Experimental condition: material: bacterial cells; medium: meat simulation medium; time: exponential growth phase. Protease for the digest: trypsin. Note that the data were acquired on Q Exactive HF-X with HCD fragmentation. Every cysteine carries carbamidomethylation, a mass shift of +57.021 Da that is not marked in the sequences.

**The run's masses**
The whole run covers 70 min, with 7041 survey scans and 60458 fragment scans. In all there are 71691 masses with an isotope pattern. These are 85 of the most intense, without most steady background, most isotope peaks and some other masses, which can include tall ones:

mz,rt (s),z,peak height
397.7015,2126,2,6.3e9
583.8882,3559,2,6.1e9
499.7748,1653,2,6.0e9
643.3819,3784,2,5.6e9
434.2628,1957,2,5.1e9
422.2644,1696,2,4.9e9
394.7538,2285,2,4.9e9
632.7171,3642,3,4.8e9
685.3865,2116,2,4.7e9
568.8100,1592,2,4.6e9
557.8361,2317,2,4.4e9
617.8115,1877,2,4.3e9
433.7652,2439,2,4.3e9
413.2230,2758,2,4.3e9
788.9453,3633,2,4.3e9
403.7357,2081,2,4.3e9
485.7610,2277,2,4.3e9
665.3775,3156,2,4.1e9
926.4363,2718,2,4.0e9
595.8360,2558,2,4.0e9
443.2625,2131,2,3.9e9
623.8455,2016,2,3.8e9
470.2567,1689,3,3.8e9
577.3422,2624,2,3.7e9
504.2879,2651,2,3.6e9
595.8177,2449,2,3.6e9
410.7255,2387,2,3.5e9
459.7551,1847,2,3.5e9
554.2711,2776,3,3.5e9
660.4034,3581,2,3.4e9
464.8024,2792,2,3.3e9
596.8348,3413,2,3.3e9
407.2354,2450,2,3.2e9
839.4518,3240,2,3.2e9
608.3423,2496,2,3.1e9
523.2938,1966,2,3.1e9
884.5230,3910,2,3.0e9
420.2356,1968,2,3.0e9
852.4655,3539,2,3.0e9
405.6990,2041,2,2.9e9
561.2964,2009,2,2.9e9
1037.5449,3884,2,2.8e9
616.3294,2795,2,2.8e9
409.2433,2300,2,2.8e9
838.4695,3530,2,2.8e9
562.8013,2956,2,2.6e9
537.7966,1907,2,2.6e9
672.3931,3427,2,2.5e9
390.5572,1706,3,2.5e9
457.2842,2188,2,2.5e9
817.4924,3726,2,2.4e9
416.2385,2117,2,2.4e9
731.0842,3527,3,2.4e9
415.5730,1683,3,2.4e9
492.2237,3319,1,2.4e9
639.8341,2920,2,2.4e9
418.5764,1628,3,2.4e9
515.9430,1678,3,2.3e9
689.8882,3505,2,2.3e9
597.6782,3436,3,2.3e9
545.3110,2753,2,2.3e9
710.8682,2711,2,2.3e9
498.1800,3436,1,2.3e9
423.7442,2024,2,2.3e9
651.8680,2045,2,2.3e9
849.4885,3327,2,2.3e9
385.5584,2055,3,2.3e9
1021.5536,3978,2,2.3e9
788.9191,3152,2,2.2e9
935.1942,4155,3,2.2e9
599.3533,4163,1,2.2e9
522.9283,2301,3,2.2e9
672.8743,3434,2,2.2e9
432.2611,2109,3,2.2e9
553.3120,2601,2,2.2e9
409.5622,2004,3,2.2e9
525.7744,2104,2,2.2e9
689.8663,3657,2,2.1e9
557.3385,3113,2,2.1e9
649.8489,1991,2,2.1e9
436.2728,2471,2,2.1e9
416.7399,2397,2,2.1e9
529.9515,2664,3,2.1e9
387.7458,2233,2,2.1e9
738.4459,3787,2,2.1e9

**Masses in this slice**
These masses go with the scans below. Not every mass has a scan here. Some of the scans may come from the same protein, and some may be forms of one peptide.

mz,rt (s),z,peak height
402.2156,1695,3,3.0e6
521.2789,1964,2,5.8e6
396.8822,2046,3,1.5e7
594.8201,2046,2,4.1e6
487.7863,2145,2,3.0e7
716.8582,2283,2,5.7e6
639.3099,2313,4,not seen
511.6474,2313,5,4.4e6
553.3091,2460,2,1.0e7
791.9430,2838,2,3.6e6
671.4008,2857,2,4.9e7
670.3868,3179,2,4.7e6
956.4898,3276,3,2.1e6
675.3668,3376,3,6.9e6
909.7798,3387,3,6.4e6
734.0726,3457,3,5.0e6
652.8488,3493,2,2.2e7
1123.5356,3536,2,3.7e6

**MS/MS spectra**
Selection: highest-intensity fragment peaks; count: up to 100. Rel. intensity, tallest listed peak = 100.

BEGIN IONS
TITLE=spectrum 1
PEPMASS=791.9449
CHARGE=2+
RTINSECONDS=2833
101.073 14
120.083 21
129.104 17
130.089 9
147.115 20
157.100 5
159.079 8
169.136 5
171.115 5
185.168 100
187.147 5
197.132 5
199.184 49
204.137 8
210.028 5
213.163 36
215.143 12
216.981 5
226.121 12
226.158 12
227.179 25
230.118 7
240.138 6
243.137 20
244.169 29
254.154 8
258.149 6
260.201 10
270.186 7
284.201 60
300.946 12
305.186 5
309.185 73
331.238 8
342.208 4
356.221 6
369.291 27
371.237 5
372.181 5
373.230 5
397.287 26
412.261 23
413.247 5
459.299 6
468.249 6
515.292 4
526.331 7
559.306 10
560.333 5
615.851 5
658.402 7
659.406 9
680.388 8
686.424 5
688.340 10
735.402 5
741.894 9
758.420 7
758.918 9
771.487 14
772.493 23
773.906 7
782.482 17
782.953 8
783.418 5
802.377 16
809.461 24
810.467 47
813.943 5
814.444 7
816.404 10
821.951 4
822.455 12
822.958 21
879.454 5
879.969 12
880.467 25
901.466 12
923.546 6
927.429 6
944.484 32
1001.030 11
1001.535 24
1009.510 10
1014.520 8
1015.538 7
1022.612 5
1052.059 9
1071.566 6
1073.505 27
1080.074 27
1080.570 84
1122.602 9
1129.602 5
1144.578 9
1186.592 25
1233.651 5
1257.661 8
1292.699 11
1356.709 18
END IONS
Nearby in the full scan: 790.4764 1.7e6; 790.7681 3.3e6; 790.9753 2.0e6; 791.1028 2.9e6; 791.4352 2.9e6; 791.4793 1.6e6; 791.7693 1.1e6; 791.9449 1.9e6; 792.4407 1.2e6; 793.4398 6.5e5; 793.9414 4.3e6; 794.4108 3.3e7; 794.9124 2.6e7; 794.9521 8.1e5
Explained peaks:
101.073  Q immonium
129.104  y1-H2O
130.089  y1-NH3
147.115  y1
199.184  a2
227.179  b2
244.169  y2
284.201  b3
356.221  int(LLE)
369.291  a4
397.287  b4
412.261  y4
413.247  int(GLLE)
688.340  y6
735.402  y13++
816.404  y7
880.467  y8-CH4SO
927.429  y8-NH3
1009.510  y9-CH4SO
1073.505  y9
1122.602  y10-CH4SO
1186.592  y10
1292.699  y12-CH4SO
1356.709  y12
Likeliest peptide: IIGLLEQQEM[+15.9949]PAPK
How sure: very high
Other possibilities: -
Source protein: Septum site-determining protein MinD (minD, A0A1D2KDS7)
Probable second peptide in the scan: KPFSVVIPPPNVTGK (2+), giving y2 204.137, b2 226.158, y3 305.186, b3 373.230, b6 658.402, b7 771.487, y8 809.461

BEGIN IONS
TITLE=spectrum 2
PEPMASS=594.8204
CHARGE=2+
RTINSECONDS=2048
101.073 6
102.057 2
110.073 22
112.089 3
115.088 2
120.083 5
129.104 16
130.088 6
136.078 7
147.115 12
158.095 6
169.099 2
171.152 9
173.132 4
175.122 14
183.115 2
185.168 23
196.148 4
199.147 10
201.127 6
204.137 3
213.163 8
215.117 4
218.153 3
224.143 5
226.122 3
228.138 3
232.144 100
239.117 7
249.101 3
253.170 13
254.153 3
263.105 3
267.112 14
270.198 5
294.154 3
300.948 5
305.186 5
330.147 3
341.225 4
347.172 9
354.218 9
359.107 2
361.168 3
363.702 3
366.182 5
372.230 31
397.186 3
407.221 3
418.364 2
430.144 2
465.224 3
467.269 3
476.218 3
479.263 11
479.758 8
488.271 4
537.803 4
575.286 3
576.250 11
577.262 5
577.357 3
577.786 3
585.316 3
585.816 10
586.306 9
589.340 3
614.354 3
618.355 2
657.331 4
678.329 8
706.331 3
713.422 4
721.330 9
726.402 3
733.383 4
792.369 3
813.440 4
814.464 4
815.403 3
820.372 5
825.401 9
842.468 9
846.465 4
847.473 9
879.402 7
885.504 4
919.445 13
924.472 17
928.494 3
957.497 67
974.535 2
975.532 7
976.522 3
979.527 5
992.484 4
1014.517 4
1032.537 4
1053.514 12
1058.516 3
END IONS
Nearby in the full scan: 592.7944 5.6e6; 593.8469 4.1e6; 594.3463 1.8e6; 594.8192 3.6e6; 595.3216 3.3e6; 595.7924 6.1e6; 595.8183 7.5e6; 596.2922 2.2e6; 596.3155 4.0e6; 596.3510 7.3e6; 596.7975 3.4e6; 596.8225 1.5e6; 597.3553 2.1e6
Explained peaks:
102.057  E immonium
112.089  R-NH3 immonium
158.095  y1-NH3
175.122  y1
215.117  y2-NH3
232.144  y2
253.170  b2-NH3
270.198  b2
330.147  y3-NH3
347.172  y3
476.218  y4
575.286  y5
585.816  precursor-H2O++
586.306  precursor-NH3++
614.354  b5
706.331  y6
713.422  b6
820.372  y7
842.468  b7
919.445  y8
957.497  b8
1014.517  b9
1058.516  y9-NH3
Likeliest peptide: IRVNMVEDGR
How sure: very high
Other possibilities: -
Source protein: Septum site-determining protein MinD (minD, A0A1D2KDS7)
Probable second peptide in the scan: LVQLDDKVEK (2+), giving y1 147.115, b2 213.163, b3 341.225, y5 618.355, y6 733.383, y7 846.465, y8 974.535

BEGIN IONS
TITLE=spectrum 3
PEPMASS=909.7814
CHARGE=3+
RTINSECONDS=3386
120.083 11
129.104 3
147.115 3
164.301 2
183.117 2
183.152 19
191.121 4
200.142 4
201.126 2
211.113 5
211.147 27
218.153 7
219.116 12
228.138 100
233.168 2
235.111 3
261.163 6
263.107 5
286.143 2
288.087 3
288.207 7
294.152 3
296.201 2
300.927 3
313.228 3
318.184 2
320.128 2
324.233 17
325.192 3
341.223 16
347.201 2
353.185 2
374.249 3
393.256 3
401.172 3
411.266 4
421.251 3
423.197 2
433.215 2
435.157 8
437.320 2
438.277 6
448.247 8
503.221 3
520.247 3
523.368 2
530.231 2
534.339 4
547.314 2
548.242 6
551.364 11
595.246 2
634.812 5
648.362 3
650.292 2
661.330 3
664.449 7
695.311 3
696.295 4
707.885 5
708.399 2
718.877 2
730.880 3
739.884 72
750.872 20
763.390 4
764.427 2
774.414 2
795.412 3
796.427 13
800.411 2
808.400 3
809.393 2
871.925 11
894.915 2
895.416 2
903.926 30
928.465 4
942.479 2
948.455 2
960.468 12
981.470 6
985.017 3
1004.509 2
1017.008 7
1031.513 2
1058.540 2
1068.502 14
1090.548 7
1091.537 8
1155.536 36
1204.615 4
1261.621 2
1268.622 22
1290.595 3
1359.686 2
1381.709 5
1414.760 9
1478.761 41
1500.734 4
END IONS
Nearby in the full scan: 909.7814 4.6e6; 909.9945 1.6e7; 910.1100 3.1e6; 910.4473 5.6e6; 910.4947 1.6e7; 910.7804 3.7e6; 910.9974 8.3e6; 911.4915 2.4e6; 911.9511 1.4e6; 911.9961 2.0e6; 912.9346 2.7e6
Explained peaks:
120.083  F immonium
129.104  y1-H2O
147.115  y1
235.111  a2
263.107  b2
294.152  y2
320.128  b3
423.197  y3
435.157  b4
520.247  a5
530.231  b5-H2O
548.242  b5
595.246  y5
695.311  b6
696.295  y6
808.400  b7
871.925  y17-CH4SO++
894.915  y17-H2O++
895.416  y17-NH3++
903.926  y17++
928.465  y18-CH4SO++
960.468  y18++
985.017  y19-CH4SO++
1017.008  y19++
1058.540  b20-NH3++
1090.548  y20++
Likeliest peptide: FDGDLFLLPAAQNSDKDAITGDEM[+15.9949]K
How sure: very high
Other possibilities: -
Source protein: Septum site-determining protein MinD (minD, A0A1D2KDS7)
Probable second peptide in the scan: LNIPIISSAM[+15.9949]DTVTEAK (2+), giving y2 218.153, b2 228.138, b3 341.223, b4 438.277, y4 448.247, y5 547.314, b5 551.364, y6 648.362, b6 664.449, y7 763.390, y9 981.470, y10 1068.502, y11 1155.536, y12 1268.622, y13 1381.709, y14 1478.761

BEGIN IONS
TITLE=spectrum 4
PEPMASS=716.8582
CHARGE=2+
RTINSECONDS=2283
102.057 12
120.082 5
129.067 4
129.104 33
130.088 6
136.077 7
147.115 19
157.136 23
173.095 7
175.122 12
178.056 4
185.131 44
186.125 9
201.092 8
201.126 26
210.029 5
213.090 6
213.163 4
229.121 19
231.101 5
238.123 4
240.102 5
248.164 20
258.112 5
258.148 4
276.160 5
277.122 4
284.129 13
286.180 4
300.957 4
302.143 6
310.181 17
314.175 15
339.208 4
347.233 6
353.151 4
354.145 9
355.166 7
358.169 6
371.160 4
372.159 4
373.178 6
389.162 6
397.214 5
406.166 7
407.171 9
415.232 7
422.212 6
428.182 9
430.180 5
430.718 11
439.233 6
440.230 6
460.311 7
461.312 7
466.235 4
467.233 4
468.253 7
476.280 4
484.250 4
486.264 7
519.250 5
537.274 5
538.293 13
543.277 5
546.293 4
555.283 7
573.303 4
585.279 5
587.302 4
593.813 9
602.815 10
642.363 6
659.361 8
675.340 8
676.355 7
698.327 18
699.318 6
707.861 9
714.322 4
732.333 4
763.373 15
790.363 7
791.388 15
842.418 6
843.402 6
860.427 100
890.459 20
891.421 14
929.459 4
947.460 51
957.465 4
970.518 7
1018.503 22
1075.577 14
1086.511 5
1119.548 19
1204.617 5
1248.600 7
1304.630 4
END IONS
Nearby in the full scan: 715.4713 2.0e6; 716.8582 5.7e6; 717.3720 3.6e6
Explained peaks:
102.057  E immonium
120.082  F immonium
129.104  y1-H2O
130.088  y1-NH3
147.115  y1
157.136  a2
185.131  b2
258.148  y2-H2O
276.160  y2
286.180  a3
314.175  b3
373.178  int(AETA)
397.214  b4-H2O
430.718  y7++
468.253  b5-H2O
486.264  b5
519.250  y4
555.283  b6-H2O
585.279  int(PPFNE)
707.861  precursor-H2O++
714.322  int(PPFNEE)
763.373  y6
842.418  y7-H2O
843.402  y7-NH3
860.427  y7
929.459  y8-H2O
947.460  y8
1018.503  y9
1119.548  y10
1248.600  y11
Likeliest peptide: LAETASPPFNEEK
How sure: high
Other possibilities: -
Source protein: Peptidase M20 (CNY62_03945, A0A1D2LUS9)
Probable second peptide in the scan: DLEGKVDAEEVTK (2+), giving b2 229.121, y2 248.164, y3 347.233, y4 476.280, y7 791.388, y8 890.459, b9 957.465, y10 1075.577, b10 1086.511, y11 1204.617

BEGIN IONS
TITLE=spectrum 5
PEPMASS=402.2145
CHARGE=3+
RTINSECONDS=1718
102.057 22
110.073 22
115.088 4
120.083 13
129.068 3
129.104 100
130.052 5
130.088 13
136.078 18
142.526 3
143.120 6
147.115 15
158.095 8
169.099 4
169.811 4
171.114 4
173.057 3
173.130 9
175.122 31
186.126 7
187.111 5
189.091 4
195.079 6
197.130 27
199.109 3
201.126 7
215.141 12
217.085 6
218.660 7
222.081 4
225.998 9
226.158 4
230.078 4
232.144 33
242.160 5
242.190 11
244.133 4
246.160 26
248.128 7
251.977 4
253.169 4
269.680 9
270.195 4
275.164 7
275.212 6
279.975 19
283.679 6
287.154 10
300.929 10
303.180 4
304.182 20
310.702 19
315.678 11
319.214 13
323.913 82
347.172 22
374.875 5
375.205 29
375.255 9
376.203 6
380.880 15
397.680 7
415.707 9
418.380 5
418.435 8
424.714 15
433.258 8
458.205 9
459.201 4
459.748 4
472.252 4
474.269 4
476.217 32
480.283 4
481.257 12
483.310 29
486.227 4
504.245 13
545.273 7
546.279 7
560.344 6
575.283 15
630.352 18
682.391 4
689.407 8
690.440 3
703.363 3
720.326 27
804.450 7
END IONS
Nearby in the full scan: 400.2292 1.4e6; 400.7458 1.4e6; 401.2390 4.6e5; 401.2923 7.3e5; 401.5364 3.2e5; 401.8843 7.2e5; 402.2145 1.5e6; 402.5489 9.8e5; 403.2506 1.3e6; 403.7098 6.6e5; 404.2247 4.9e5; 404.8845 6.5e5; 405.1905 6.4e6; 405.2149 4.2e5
Relative to scan 2, the neutral mass is about 16.00 Da heavier. Shared peaks include that scan's b2, y1, y2, y3, y4 and y5. Moved by the same mass: scan 2's b5 to 630.352.
Explained peaks:
102.057  E immonium
158.095  y1-NH3
175.122  y1
232.144  y2
242.160  b4++
253.169  b2-NH3
270.195  b2
315.678  b5++
347.172  y3
380.880  precursor-CH4SO+++
458.205  y4-H2O
476.217  y4
483.310  b4
546.279  y9++
575.283  y5
630.352  b5
Likeliest peptide: IRVNM[+15.9949]VEDGR
How sure: very high
Other possibilities: -
Source protein: Septum site-determining protein MinD (minD, A0A1D2KDS7)

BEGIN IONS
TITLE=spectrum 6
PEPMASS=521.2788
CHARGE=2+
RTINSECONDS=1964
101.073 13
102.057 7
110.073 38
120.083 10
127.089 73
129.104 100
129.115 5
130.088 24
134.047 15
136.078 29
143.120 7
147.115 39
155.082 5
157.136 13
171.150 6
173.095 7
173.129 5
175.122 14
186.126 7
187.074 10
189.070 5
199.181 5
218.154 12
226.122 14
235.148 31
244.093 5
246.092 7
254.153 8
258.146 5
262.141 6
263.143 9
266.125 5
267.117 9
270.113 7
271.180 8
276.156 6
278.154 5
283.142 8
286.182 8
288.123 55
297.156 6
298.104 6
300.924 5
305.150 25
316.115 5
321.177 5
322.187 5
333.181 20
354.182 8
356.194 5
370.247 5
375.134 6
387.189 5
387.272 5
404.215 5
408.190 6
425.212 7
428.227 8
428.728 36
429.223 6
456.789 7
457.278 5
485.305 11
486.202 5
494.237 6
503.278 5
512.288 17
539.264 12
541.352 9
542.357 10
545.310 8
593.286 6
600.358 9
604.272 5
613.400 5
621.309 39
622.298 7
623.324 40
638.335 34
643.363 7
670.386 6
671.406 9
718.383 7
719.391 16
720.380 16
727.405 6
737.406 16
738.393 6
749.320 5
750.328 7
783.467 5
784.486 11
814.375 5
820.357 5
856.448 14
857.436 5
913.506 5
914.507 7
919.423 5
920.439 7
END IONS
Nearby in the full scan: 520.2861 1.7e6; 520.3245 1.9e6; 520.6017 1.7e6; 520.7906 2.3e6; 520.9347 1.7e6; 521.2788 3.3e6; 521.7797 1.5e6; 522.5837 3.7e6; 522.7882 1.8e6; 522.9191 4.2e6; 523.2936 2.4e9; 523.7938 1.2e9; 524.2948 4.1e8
Explained peaks:
101.073  a1
175.122  y1
298.104  b3-NH3
428.728  y7++
727.405  y6
856.448  y7
Likeliest peptide: QGEPVNLER
How sure: very low
Other possibilities: -
Source protein: Riboflavin synthase (ribE, A0A2X0QMP6), if the peptide is right

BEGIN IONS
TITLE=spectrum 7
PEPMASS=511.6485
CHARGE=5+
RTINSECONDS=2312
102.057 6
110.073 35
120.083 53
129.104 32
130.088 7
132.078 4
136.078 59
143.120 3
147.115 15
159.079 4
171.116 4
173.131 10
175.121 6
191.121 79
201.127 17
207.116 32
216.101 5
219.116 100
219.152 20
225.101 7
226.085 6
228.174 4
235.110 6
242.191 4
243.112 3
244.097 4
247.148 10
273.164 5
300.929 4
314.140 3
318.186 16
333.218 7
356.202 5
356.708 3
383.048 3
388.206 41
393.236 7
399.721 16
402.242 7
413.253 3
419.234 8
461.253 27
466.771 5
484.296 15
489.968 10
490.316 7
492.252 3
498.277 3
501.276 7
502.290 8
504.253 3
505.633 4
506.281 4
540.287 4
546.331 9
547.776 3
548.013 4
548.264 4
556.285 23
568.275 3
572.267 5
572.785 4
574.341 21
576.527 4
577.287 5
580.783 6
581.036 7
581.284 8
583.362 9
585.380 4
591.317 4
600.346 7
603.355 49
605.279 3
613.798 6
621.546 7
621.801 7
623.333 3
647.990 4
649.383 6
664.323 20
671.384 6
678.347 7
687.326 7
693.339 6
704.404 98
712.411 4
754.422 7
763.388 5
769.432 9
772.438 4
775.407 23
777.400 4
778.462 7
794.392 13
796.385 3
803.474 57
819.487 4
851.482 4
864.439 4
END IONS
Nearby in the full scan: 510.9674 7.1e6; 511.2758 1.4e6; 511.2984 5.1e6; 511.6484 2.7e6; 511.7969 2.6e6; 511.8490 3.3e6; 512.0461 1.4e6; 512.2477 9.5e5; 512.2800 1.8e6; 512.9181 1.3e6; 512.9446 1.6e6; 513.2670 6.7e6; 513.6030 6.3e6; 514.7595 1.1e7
Explained peaks:
102.057  E immonium
110.073  H immonium
120.083  F immonium
136.078  Y immonium
175.121  y1
207.116  a2
235.110  b2
314.140  int(DPT)
356.202  y6++
399.721  y7++
461.253  y4
504.253  y13+++
547.776  y10-NH3++
556.285  y10++
574.341  y5
605.279  y11-NH3++
613.798  y11++
687.326  y12++
693.339  y18+++
796.385  b7-H2O
Likeliest peptide: AYNQHSLTEHFDPTDSHLGTQR
How sure: high
Other possibilities: -
Source protein: Peptidase M20 (CNY62_03945, A0A1D2LUS9)
Probable second peptide in the scan: AFVTGGGVSVK (2+), giving y1 147.115, b2 219.116, b3 318.186, y3 333.218, b4 419.234, y6 546.331, y7 603.355, y8 704.404, y9 803.474

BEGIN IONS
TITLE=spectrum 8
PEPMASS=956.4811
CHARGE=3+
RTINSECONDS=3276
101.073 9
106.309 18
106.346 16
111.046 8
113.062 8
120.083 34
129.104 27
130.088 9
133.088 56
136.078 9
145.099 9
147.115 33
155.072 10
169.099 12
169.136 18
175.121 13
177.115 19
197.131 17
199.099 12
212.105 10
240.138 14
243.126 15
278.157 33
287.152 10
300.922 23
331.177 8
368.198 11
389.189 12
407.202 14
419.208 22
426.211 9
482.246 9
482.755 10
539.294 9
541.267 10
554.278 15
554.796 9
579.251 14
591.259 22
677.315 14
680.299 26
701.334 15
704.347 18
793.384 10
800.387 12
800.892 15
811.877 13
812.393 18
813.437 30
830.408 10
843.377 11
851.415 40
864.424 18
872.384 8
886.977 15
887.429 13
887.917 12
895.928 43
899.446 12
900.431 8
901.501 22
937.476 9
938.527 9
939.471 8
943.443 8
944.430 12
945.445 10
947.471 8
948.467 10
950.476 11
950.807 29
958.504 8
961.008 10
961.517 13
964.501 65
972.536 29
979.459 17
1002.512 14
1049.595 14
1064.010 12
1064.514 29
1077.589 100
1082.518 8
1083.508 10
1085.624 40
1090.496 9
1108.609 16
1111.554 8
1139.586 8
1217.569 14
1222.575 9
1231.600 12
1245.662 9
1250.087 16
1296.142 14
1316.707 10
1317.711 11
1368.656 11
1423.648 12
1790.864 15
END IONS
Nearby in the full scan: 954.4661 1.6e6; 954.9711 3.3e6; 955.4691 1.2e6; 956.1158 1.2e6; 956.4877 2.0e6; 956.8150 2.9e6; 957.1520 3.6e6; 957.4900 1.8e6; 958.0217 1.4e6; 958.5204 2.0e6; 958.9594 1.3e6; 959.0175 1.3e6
Explained peaks:
101.073  Q immonium
120.083  F immonium
129.104  y1-H2O
130.088  y1-NH3
147.115  y1
169.099  int(PA)
240.138  int(PAA)
278.157  y2
287.152  b2-NH3
368.198  int(PAAQ)
389.189  y3-H2O
407.202  y3
419.208  b3
426.211  b7++
482.755  b8++
539.294  b9++
554.278  y10++
579.251  y5
591.259  b5
680.299  y6
704.347  b6
793.384  y7
811.877  y15++
851.415  b7
864.424  y8
895.928  y17++
947.471  b8-NH3
950.476  precursor-H2O+++
950.807  precursor-NH3+++
964.501  b8
979.459  y9
1002.512  b18++
1049.595  a9
1077.589  b9
1222.575  y11
1245.662  b11
1316.707  b12
1317.711  b12 iso1
1423.648  y13
1790.864  y17
Likeliest peptide: RFDGDLFLLPAAQNSDKDAITGDEMK
How sure: very high
Other possibilities: -
Source protein: Septum site-determining protein MinD (minD, A0A1D2KDS7)

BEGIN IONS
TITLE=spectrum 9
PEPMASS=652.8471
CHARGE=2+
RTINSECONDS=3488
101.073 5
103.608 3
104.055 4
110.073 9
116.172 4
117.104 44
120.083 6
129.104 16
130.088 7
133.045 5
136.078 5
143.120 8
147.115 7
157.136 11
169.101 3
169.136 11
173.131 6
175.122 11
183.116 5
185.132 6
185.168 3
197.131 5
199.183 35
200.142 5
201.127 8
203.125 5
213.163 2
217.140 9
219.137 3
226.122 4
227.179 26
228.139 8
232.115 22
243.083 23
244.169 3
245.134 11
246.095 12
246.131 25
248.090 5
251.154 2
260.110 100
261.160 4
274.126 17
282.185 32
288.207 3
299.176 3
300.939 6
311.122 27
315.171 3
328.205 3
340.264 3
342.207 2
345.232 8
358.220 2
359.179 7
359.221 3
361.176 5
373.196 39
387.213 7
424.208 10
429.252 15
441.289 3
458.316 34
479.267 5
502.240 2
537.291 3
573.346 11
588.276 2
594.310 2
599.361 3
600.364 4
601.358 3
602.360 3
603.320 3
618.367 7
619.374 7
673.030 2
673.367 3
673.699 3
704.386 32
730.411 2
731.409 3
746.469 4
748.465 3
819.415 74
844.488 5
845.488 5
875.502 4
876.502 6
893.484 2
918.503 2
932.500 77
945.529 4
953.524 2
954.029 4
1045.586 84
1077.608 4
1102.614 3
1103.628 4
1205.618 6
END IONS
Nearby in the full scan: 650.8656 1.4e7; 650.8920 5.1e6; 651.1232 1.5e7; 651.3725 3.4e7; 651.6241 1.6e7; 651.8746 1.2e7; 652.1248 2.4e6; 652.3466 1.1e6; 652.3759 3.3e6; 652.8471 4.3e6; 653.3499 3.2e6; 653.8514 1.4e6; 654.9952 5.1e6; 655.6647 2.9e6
Explained peaks:
104.055  M immonium
133.045  C(cam) immonium
175.122  y1
199.183  int(LI-CO)
227.179  int(LI)
232.115  a2
246.131  int(CL-CO)
260.110  b2
274.126  int(CL)
288.207  y2
328.205  y3-NH3
342.207  int(LID)
345.232  y3
373.196  b3
387.213  int(CLI)
441.289  y4-NH3
458.316  y4
502.240  int(CLID)
573.346  y5
594.310  y10-H2O++
704.386  y6
819.415  y7
932.500  y8
1045.586  y9
1205.618  y10
Likeliest peptide: VCLIDMDIGLR
How sure: very high
Other possibilities: -
Source protein: Septum site-determining protein MinD (minD, A0A1D2KDS7)

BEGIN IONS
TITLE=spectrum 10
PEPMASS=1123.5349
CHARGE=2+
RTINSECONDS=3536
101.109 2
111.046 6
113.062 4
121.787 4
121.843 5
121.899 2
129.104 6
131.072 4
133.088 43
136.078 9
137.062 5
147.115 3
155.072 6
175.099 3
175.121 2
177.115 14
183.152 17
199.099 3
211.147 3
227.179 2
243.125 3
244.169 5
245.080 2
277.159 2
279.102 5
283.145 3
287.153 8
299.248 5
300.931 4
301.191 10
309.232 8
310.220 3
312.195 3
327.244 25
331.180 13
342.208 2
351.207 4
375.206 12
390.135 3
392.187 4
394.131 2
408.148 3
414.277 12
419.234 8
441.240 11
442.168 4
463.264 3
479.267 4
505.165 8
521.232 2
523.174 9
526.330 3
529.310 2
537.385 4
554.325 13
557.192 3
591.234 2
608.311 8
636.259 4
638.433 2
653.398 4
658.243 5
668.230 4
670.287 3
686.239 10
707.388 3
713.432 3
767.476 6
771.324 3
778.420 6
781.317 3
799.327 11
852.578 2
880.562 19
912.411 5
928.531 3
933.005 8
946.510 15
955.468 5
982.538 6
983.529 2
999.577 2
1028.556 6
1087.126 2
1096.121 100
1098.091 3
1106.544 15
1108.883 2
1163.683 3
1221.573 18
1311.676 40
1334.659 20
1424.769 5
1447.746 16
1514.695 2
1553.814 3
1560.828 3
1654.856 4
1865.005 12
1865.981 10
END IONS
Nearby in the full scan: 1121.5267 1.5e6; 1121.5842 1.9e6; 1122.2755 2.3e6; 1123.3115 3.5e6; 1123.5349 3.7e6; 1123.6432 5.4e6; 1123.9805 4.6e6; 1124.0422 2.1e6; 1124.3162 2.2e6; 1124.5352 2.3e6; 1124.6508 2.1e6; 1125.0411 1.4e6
Explained peaks:
101.109  K immonium
129.104  y1-H2O
136.078  Y immonium
147.115  y1
245.080  b2
277.159  y2-NH3
342.208  int(ILD)
351.207  y3
390.135  b3-H2O
392.187  int(DYI)
394.131  int(DYD)
408.148  b3
442.168  int(YDY)
479.267  y4
505.165  b4-H2O
523.174  b4
557.192  int(DYDY)
608.311  y5
658.243  a5
668.230  b5-H2O
686.239  b5
771.324  a6
778.420  y7
781.317  b6-H2O
799.327  b6
912.411  b7
946.510  y9
1106.544  y10
1221.573  y11
1334.659  y12
1447.746  y13
1560.828  y14
Likeliest peptide: EDYDYIILDCPAGIEQGFK
How sure: very high
Other possibilities: -
Source protein: Septum site-determining protein MinD (minD, A0A1D2KDS7)

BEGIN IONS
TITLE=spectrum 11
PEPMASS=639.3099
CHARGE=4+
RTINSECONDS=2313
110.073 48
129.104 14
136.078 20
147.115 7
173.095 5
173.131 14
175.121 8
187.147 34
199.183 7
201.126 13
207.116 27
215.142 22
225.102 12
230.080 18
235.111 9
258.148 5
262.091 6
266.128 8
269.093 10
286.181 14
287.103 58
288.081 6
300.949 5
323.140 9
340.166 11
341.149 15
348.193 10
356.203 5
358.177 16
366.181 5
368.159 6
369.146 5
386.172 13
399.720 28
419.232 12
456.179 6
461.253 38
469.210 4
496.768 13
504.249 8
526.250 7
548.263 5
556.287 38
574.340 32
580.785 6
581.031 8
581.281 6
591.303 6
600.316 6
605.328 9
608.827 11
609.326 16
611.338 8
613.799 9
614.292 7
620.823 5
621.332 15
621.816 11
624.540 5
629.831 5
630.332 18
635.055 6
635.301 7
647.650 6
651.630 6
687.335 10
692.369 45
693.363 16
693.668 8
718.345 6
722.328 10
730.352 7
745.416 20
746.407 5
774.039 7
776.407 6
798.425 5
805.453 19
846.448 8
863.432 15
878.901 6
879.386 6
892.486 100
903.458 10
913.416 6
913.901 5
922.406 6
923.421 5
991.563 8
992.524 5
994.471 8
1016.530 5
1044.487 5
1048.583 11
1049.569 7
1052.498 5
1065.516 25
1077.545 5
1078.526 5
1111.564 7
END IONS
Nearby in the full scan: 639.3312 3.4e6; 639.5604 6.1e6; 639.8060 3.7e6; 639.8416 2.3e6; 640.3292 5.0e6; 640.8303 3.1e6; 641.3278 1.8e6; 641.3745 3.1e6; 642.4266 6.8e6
Same neutral mass as scan 7, in a different charge state and at about the same time. Shared peaks include that scan's y4, y5, y6++, y7++, y10++, y11++, y12++ and y13+++.
Explained peaks:
110.073  H immonium
136.078  Y immonium
175.121  y1
207.116  a2
235.111  b2
356.203  y6++
368.159  int(TEH)
399.720  y7++
461.253  y4
504.249  y13+++
556.287  y10++
574.340  y5
580.785  y20++++
581.031  y20++++ iso1
581.281  y20++++ iso2
613.799  y11++
635.055  precursor-NH3++++
635.301  precursor-NH3++++ iso1
647.650  y17+++
687.335  y12++
722.328  b12++
774.039  y20+++
798.425  y7
878.901  b15++
913.901  b16-NH3++
922.406  b16++
1044.487  b9
1111.564  y10
Likeliest peptide: AYNQHSLTEHFDPTDSHLGTQR
How sure: very high
Other possibilities: -
Source protein: Peptidase M20 (CNY62_03945, A0A1D2LUS9)

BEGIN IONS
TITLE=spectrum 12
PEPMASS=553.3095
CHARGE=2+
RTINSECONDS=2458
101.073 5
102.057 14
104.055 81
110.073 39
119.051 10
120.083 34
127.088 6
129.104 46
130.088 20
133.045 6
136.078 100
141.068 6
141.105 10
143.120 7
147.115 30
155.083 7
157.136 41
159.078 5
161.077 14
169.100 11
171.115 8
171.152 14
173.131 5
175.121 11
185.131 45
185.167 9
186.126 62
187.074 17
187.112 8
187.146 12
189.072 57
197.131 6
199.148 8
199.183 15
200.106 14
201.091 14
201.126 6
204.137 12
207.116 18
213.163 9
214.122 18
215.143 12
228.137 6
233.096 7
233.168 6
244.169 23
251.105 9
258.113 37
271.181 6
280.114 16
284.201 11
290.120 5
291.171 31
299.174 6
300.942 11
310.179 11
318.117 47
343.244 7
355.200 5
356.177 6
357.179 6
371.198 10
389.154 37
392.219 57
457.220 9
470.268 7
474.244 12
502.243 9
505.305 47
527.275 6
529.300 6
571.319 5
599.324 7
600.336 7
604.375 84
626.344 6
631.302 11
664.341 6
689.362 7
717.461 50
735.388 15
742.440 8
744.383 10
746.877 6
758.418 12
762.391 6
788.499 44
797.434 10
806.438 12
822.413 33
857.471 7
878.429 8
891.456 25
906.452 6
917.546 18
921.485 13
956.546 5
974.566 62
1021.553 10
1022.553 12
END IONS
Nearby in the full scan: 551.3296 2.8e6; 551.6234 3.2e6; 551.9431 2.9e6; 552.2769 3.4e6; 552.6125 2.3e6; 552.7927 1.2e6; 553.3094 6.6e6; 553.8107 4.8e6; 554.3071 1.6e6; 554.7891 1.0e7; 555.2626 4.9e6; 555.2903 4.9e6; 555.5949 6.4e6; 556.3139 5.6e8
Explained peaks:
102.057  E immonium
104.055  M immonium
129.104  y1-H2O
130.088  y1-NH3
147.115  y1
161.077  a2
186.126  y2-H2O
187.112  y2-NH3
189.072  b2
204.137  y2
258.113  int(GEA)
284.201  int(AIV)
290.120  a3
291.171  y3
318.117  b3
371.198  int(GEAI)
389.154  b4
392.219  y4
474.244  a5
502.243  b5
505.305  y5
604.375  y6
717.461  y7
788.499  y8
797.434  b8-H2O
917.546  y9
974.566  y10
Likeliest peptide: MGEAIVITSGK
How sure: very high
Other possibilities: -
Source protein: Septum site-determining protein MinD (minD, A0A1D2KDS7)

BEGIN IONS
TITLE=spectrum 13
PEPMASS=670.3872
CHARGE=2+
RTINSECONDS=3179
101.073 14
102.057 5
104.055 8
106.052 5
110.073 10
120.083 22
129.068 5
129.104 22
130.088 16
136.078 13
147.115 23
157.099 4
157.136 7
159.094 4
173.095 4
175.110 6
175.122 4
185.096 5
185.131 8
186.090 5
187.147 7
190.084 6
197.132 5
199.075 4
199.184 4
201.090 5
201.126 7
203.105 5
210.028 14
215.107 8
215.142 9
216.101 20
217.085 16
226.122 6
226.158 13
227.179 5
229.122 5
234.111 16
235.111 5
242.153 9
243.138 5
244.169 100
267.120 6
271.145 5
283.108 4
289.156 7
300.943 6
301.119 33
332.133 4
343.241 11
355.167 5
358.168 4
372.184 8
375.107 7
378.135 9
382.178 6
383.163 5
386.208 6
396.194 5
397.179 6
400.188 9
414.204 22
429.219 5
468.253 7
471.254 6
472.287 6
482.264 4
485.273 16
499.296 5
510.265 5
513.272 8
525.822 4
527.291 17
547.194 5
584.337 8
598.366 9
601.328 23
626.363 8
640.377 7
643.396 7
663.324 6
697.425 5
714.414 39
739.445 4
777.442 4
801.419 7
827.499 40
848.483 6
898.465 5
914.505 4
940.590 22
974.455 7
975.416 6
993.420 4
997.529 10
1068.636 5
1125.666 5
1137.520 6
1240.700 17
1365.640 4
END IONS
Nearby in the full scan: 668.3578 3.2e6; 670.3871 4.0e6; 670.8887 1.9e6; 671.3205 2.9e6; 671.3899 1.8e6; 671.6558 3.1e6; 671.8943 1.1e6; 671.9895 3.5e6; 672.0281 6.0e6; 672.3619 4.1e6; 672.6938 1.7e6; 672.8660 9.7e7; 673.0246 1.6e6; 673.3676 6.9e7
Explained peaks:
101.073  a1
129.104  y1-H2O
130.088  y1-NH3
147.115  y1
186.090  b2
226.158  y2-H2O
244.169  y2
283.108  b3-H2O
301.119  b3
386.208  a4
396.194  b4-H2O
397.179  b4-NH3
414.204  b4
472.287  y4
513.272  b5
Likeliest peptide: QGDIVKINLDPK
How sure: moderate
Other possibilities: -
Source protein: PemK family protein (BN424_mp0055, A0A1Z5AX09, Carnobacterium maltaromaticum), if the peptide is right

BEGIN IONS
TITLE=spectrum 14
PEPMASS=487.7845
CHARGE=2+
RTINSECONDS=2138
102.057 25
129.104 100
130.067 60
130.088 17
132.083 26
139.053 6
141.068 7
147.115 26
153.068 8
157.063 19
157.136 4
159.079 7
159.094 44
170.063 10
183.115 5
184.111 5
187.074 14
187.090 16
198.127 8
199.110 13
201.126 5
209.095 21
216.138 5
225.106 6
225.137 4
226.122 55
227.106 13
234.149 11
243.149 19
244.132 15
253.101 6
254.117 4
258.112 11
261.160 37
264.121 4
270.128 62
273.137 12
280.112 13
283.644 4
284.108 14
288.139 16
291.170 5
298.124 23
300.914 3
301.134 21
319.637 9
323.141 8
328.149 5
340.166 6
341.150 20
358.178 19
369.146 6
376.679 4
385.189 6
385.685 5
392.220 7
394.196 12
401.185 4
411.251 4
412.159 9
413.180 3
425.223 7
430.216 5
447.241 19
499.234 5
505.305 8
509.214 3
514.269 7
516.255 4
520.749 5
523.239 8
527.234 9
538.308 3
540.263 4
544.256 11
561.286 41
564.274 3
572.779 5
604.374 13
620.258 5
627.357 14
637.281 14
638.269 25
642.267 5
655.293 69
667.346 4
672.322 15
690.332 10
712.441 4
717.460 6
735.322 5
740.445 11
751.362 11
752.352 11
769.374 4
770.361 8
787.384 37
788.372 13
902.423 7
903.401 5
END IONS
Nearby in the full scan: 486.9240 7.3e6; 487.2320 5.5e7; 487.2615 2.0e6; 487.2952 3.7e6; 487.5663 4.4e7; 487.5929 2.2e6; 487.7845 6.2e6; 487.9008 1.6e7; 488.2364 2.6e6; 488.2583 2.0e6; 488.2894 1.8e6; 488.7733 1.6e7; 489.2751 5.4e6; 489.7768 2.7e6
Compared with scan 12, this peptide measures about 131.05 Da lighter. The peaks in common include scan 12's y1, y3, y4, y5, y6 and y7. Moved by the same mass: that scan's b4 to 258.112 (b3 here).
Explained peaks:
102.057  E immonium
129.104  y1-H2O
130.088  y1-NH3
147.115  y1
159.079  a2
187.074  b2
258.112  b3
291.170  y3
392.220  y4
505.305  y5
604.374  y6
717.460  y7
Likeliest peptide: GEAIVITSGK
How sure: high
Other possibilities: -
Source protein: Septum site-determining protein MinD (minD, A0A1D2KDS7)

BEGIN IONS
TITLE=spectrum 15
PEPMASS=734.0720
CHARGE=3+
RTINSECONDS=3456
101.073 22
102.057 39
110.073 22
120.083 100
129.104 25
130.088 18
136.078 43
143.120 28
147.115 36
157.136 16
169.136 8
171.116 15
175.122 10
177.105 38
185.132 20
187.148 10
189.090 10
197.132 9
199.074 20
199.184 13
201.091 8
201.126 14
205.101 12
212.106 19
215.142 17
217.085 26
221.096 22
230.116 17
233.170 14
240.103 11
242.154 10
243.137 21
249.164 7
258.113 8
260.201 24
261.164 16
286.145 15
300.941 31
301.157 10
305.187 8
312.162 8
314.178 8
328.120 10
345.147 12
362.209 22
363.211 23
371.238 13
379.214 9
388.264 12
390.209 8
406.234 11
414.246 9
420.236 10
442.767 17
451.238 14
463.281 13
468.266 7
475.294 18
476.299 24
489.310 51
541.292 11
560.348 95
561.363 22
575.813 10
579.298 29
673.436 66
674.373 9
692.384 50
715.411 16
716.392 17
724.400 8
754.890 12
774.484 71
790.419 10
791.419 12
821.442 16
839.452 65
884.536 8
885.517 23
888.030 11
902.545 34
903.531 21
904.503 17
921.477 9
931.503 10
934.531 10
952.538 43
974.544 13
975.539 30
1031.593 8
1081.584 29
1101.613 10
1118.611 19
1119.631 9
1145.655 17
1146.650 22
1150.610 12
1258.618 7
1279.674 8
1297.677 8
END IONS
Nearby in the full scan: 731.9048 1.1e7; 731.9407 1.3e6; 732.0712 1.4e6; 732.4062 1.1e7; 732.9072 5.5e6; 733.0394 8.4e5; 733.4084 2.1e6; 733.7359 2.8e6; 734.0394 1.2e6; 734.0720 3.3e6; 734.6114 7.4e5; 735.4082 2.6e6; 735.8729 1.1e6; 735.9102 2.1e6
Explained peaks:
101.073  Q immonium
102.057  a1
110.073  H immonium
120.083  F immonium
129.104  y1-H2O
130.088  y1-NH3
147.115  y1
157.136  int(AL-CO)
185.132  int(AL)
187.148  int(TI-CO)
189.090  int(ES-CO)
197.132  int(TI-H2O)
199.074  int(ES-H2O)
201.091  b2
212.106  int(QT-H2O)
215.142  int(TI)
217.085  int(ES)
230.116  int(QT)
233.170  int(IF-CO)
240.103  int(EQ-H2O)
242.154  int(QI)
243.137  int(LE)
258.113  int(EQ)
260.201  y2
261.164  int(IF)
301.157  int(ATQ)
314.178  b3
345.147  int(SEQ)
371.238  y3-NH3
379.214  int(LHQ)
388.264  y3
390.209  int(FLE)
442.767  y8-H2O++
451.238  b4
489.310  y4
541.292  b9++
560.348  y5
575.813  b10-H2O++
579.298  b5
673.436  y6
674.373  b6-H2O
692.384  b6
754.890  b13-H2O++
774.484  y7
821.442  b7-H2O
839.452  b7
884.536  y8-H2O
885.517  y8-NH3
902.545  y8
934.531  b8-H2O
952.538  b8
1031.593  y9
1081.584  b9
1150.610  b10-H2O
Likeliest peptide: EALHQIFLESEQTIATQIK at M+1
How sure: very high
Other possibilities: -
Source protein: Peptidase M20 (CNY62_03945, A0A1D2LUS9)

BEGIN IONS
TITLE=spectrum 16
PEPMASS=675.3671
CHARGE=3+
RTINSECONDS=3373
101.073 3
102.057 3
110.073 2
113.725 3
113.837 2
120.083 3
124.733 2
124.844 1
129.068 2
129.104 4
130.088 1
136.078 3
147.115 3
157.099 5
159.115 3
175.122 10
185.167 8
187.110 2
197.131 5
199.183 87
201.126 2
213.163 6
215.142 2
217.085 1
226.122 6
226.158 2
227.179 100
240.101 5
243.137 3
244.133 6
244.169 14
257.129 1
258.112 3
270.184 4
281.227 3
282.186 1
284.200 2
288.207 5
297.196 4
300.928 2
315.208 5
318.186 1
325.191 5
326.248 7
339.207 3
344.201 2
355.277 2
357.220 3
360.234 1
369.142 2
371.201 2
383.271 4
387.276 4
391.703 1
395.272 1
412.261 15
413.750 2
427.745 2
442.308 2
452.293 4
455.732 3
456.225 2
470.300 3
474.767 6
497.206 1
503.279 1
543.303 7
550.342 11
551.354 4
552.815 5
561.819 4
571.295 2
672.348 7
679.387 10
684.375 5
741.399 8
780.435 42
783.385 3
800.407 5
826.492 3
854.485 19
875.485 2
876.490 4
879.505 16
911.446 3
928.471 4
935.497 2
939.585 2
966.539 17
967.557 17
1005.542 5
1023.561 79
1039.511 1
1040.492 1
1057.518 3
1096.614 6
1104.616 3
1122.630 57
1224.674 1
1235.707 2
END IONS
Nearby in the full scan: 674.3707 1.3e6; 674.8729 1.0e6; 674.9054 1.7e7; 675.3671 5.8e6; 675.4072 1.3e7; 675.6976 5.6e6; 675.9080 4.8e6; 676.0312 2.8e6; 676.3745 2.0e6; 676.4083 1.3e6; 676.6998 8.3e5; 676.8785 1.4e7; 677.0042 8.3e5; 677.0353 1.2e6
Relative to scan 1, this peptide measures about 441.20 Da heavier. The peaks in common include scan 1's y1, y2 and y4.
Explained peaks:
101.073  Q immonium
102.057  E immonium
129.104  y1-H2O
130.088  y1-NH3
147.115  y1
226.158  y2-H2O
244.169  y2
297.196  y3-H2O
315.208  y3
371.201  b7++
391.703  y7-H2O++
412.261  y4
427.745  b8++
455.732  y8-H2O++
456.225  y8-NH3++
543.303  y5
571.295  b5
672.348  y6
684.375  b6
741.399  b7
783.385  y7-NH3
800.407  y7
826.492  a8
854.485  b8
911.446  y8-NH3
928.471  y8
1039.511  y9-H2O
1040.492  y9-NH3
1057.518  y9
1096.614  b10
1224.674  b11
Likeliest peptide: DADRIIGLLEQQEMPAPK
How sure: very high
Other possibilities: -
Source protein: Septum site-determining protein MinD (minD, A0A1D2KDS7)
Probable second peptide in the scan: LLVGSVTEYVIR (2+), giving y1 175.122, b2 227.179, y2 288.207, b3 326.248, b4 383.271, y3 387.276, b5 470.300, y4 550.342, y5 679.387, y6 780.435, y7 879.505, y8 966.539, y9 1023.561, y10 1122.630

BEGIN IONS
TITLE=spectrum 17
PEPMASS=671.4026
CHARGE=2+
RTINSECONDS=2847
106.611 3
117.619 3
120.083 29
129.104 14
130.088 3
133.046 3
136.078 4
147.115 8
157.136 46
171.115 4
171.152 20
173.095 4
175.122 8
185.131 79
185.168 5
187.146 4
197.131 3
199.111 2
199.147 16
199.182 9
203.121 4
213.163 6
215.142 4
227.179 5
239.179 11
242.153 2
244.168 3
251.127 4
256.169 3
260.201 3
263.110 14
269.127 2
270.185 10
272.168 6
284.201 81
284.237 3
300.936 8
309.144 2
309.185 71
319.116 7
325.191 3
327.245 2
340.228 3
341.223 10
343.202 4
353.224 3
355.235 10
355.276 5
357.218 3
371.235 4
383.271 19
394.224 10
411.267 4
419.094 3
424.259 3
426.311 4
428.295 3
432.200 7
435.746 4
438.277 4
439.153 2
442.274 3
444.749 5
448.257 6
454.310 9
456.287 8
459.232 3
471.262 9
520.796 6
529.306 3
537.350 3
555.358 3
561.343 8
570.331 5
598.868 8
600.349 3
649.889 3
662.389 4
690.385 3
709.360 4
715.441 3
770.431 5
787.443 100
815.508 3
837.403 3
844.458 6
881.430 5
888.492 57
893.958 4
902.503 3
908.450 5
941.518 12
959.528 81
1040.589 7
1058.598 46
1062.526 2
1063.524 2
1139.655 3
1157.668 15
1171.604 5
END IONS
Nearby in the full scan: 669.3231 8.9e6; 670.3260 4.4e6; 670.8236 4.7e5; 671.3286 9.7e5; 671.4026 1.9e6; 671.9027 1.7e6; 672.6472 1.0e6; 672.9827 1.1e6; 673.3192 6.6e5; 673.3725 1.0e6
Explained peaks:
157.136  a2
171.115  int(VA)
171.152  int(VV-CO)
173.095  int(AT)
175.122  y1
185.131  b2
185.168  int(IV-CO)
199.111  int(TP)
199.147  int(VV)
213.163  int(IV)
270.185  int(VVA)
284.201  b3
355.276  a4
371.235  int(VVAT)
383.271  b4
394.224  y7++
426.311  a5
435.746  y8-H2O++
444.749  y8++
448.257  y4
454.310  b5
471.262  y9-H2O++
520.796  y10-H2O++
537.350  b6-H2O
555.358  b6
561.343  y5
570.331  y11-H2O++
662.389  precursor-H2O++
690.385  y6
787.443  y7
888.492  y8
941.518  y9-H2O
959.528  y9
1040.589  y10-H2O
1058.598  y10
1139.655  y11-H2O
1157.668  y11
Likeliest peptide: AIVVATPEISSVR
How sure: very high
Other possibilities: -
Source protein: Septum site-determining protein MinD (minD, A0A1D2KDS7)

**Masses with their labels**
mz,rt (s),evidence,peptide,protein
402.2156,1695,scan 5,IRVNM[+15.9949]VEDGR,minD
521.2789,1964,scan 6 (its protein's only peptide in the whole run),QGEPVNLER (only a guess),"ribE, if the peptide is right (rests on one peptide)"
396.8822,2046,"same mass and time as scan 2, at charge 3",IRVNMVEDGR,minD
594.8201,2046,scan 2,IRVNMVEDGR,minD
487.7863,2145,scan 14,GEAIVITSGK,minD
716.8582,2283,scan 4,LAETASPPFNEEK,Peptidase M20 (A0A1D2LUS9)
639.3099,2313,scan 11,AYNQHSLTEHFDPTDSHLGTQR,Peptidase M20 (A0A1D2LUS9)
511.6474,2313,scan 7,AYNQHSLTEHFDPTDSHLGTQR,Peptidase M20 (A0A1D2LUS9)
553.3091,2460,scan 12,MGEAIVITSGK,minD
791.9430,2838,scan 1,IIGLLEQQEM[+15.9949]PAPK,minD
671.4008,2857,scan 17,AIVVATPEISSVR,minD
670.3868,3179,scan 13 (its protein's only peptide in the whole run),QGDIVKINLDPK (uncertain),"PemK family protein (A0A1Z5AX09), if the peptide is right (rests on one peptide)"
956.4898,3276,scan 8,RFDGDLFLLPAAQNSDKDAITGDEMK,minD
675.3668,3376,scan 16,DADRIIGLLEQQEMPAPK,minD
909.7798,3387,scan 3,FDGDLFLLPAAQNSDKDAITGDEM[+15.9949]K,minD
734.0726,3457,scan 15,EALHQIFLESEQTIATQIK at M+1,Peptidase M20 (A0A1D2LUS9)
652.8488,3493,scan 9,VCLIDMDIGLR,minD
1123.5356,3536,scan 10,EDYDYIILDCPAGIEQGFK,minD

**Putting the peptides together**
- Scans 1, 2, 3, 5, 8, 9, 10, 12, 14, 16 and 17: 10 peptides of Septum site-determining protein MinD (minD, A0A1D2KDS7). These scans cover residues 1-11, 34-44, 79-104, 112-130, 139-169 and 175-184 of its 264 residues.
- Scans 4, 7, 11 and 15: 3 peptides of Peptidase M20 (CNY62_03945, A0A1D2LUS9). These scans cover residues 25-56 and 378-399 of its 422 residues.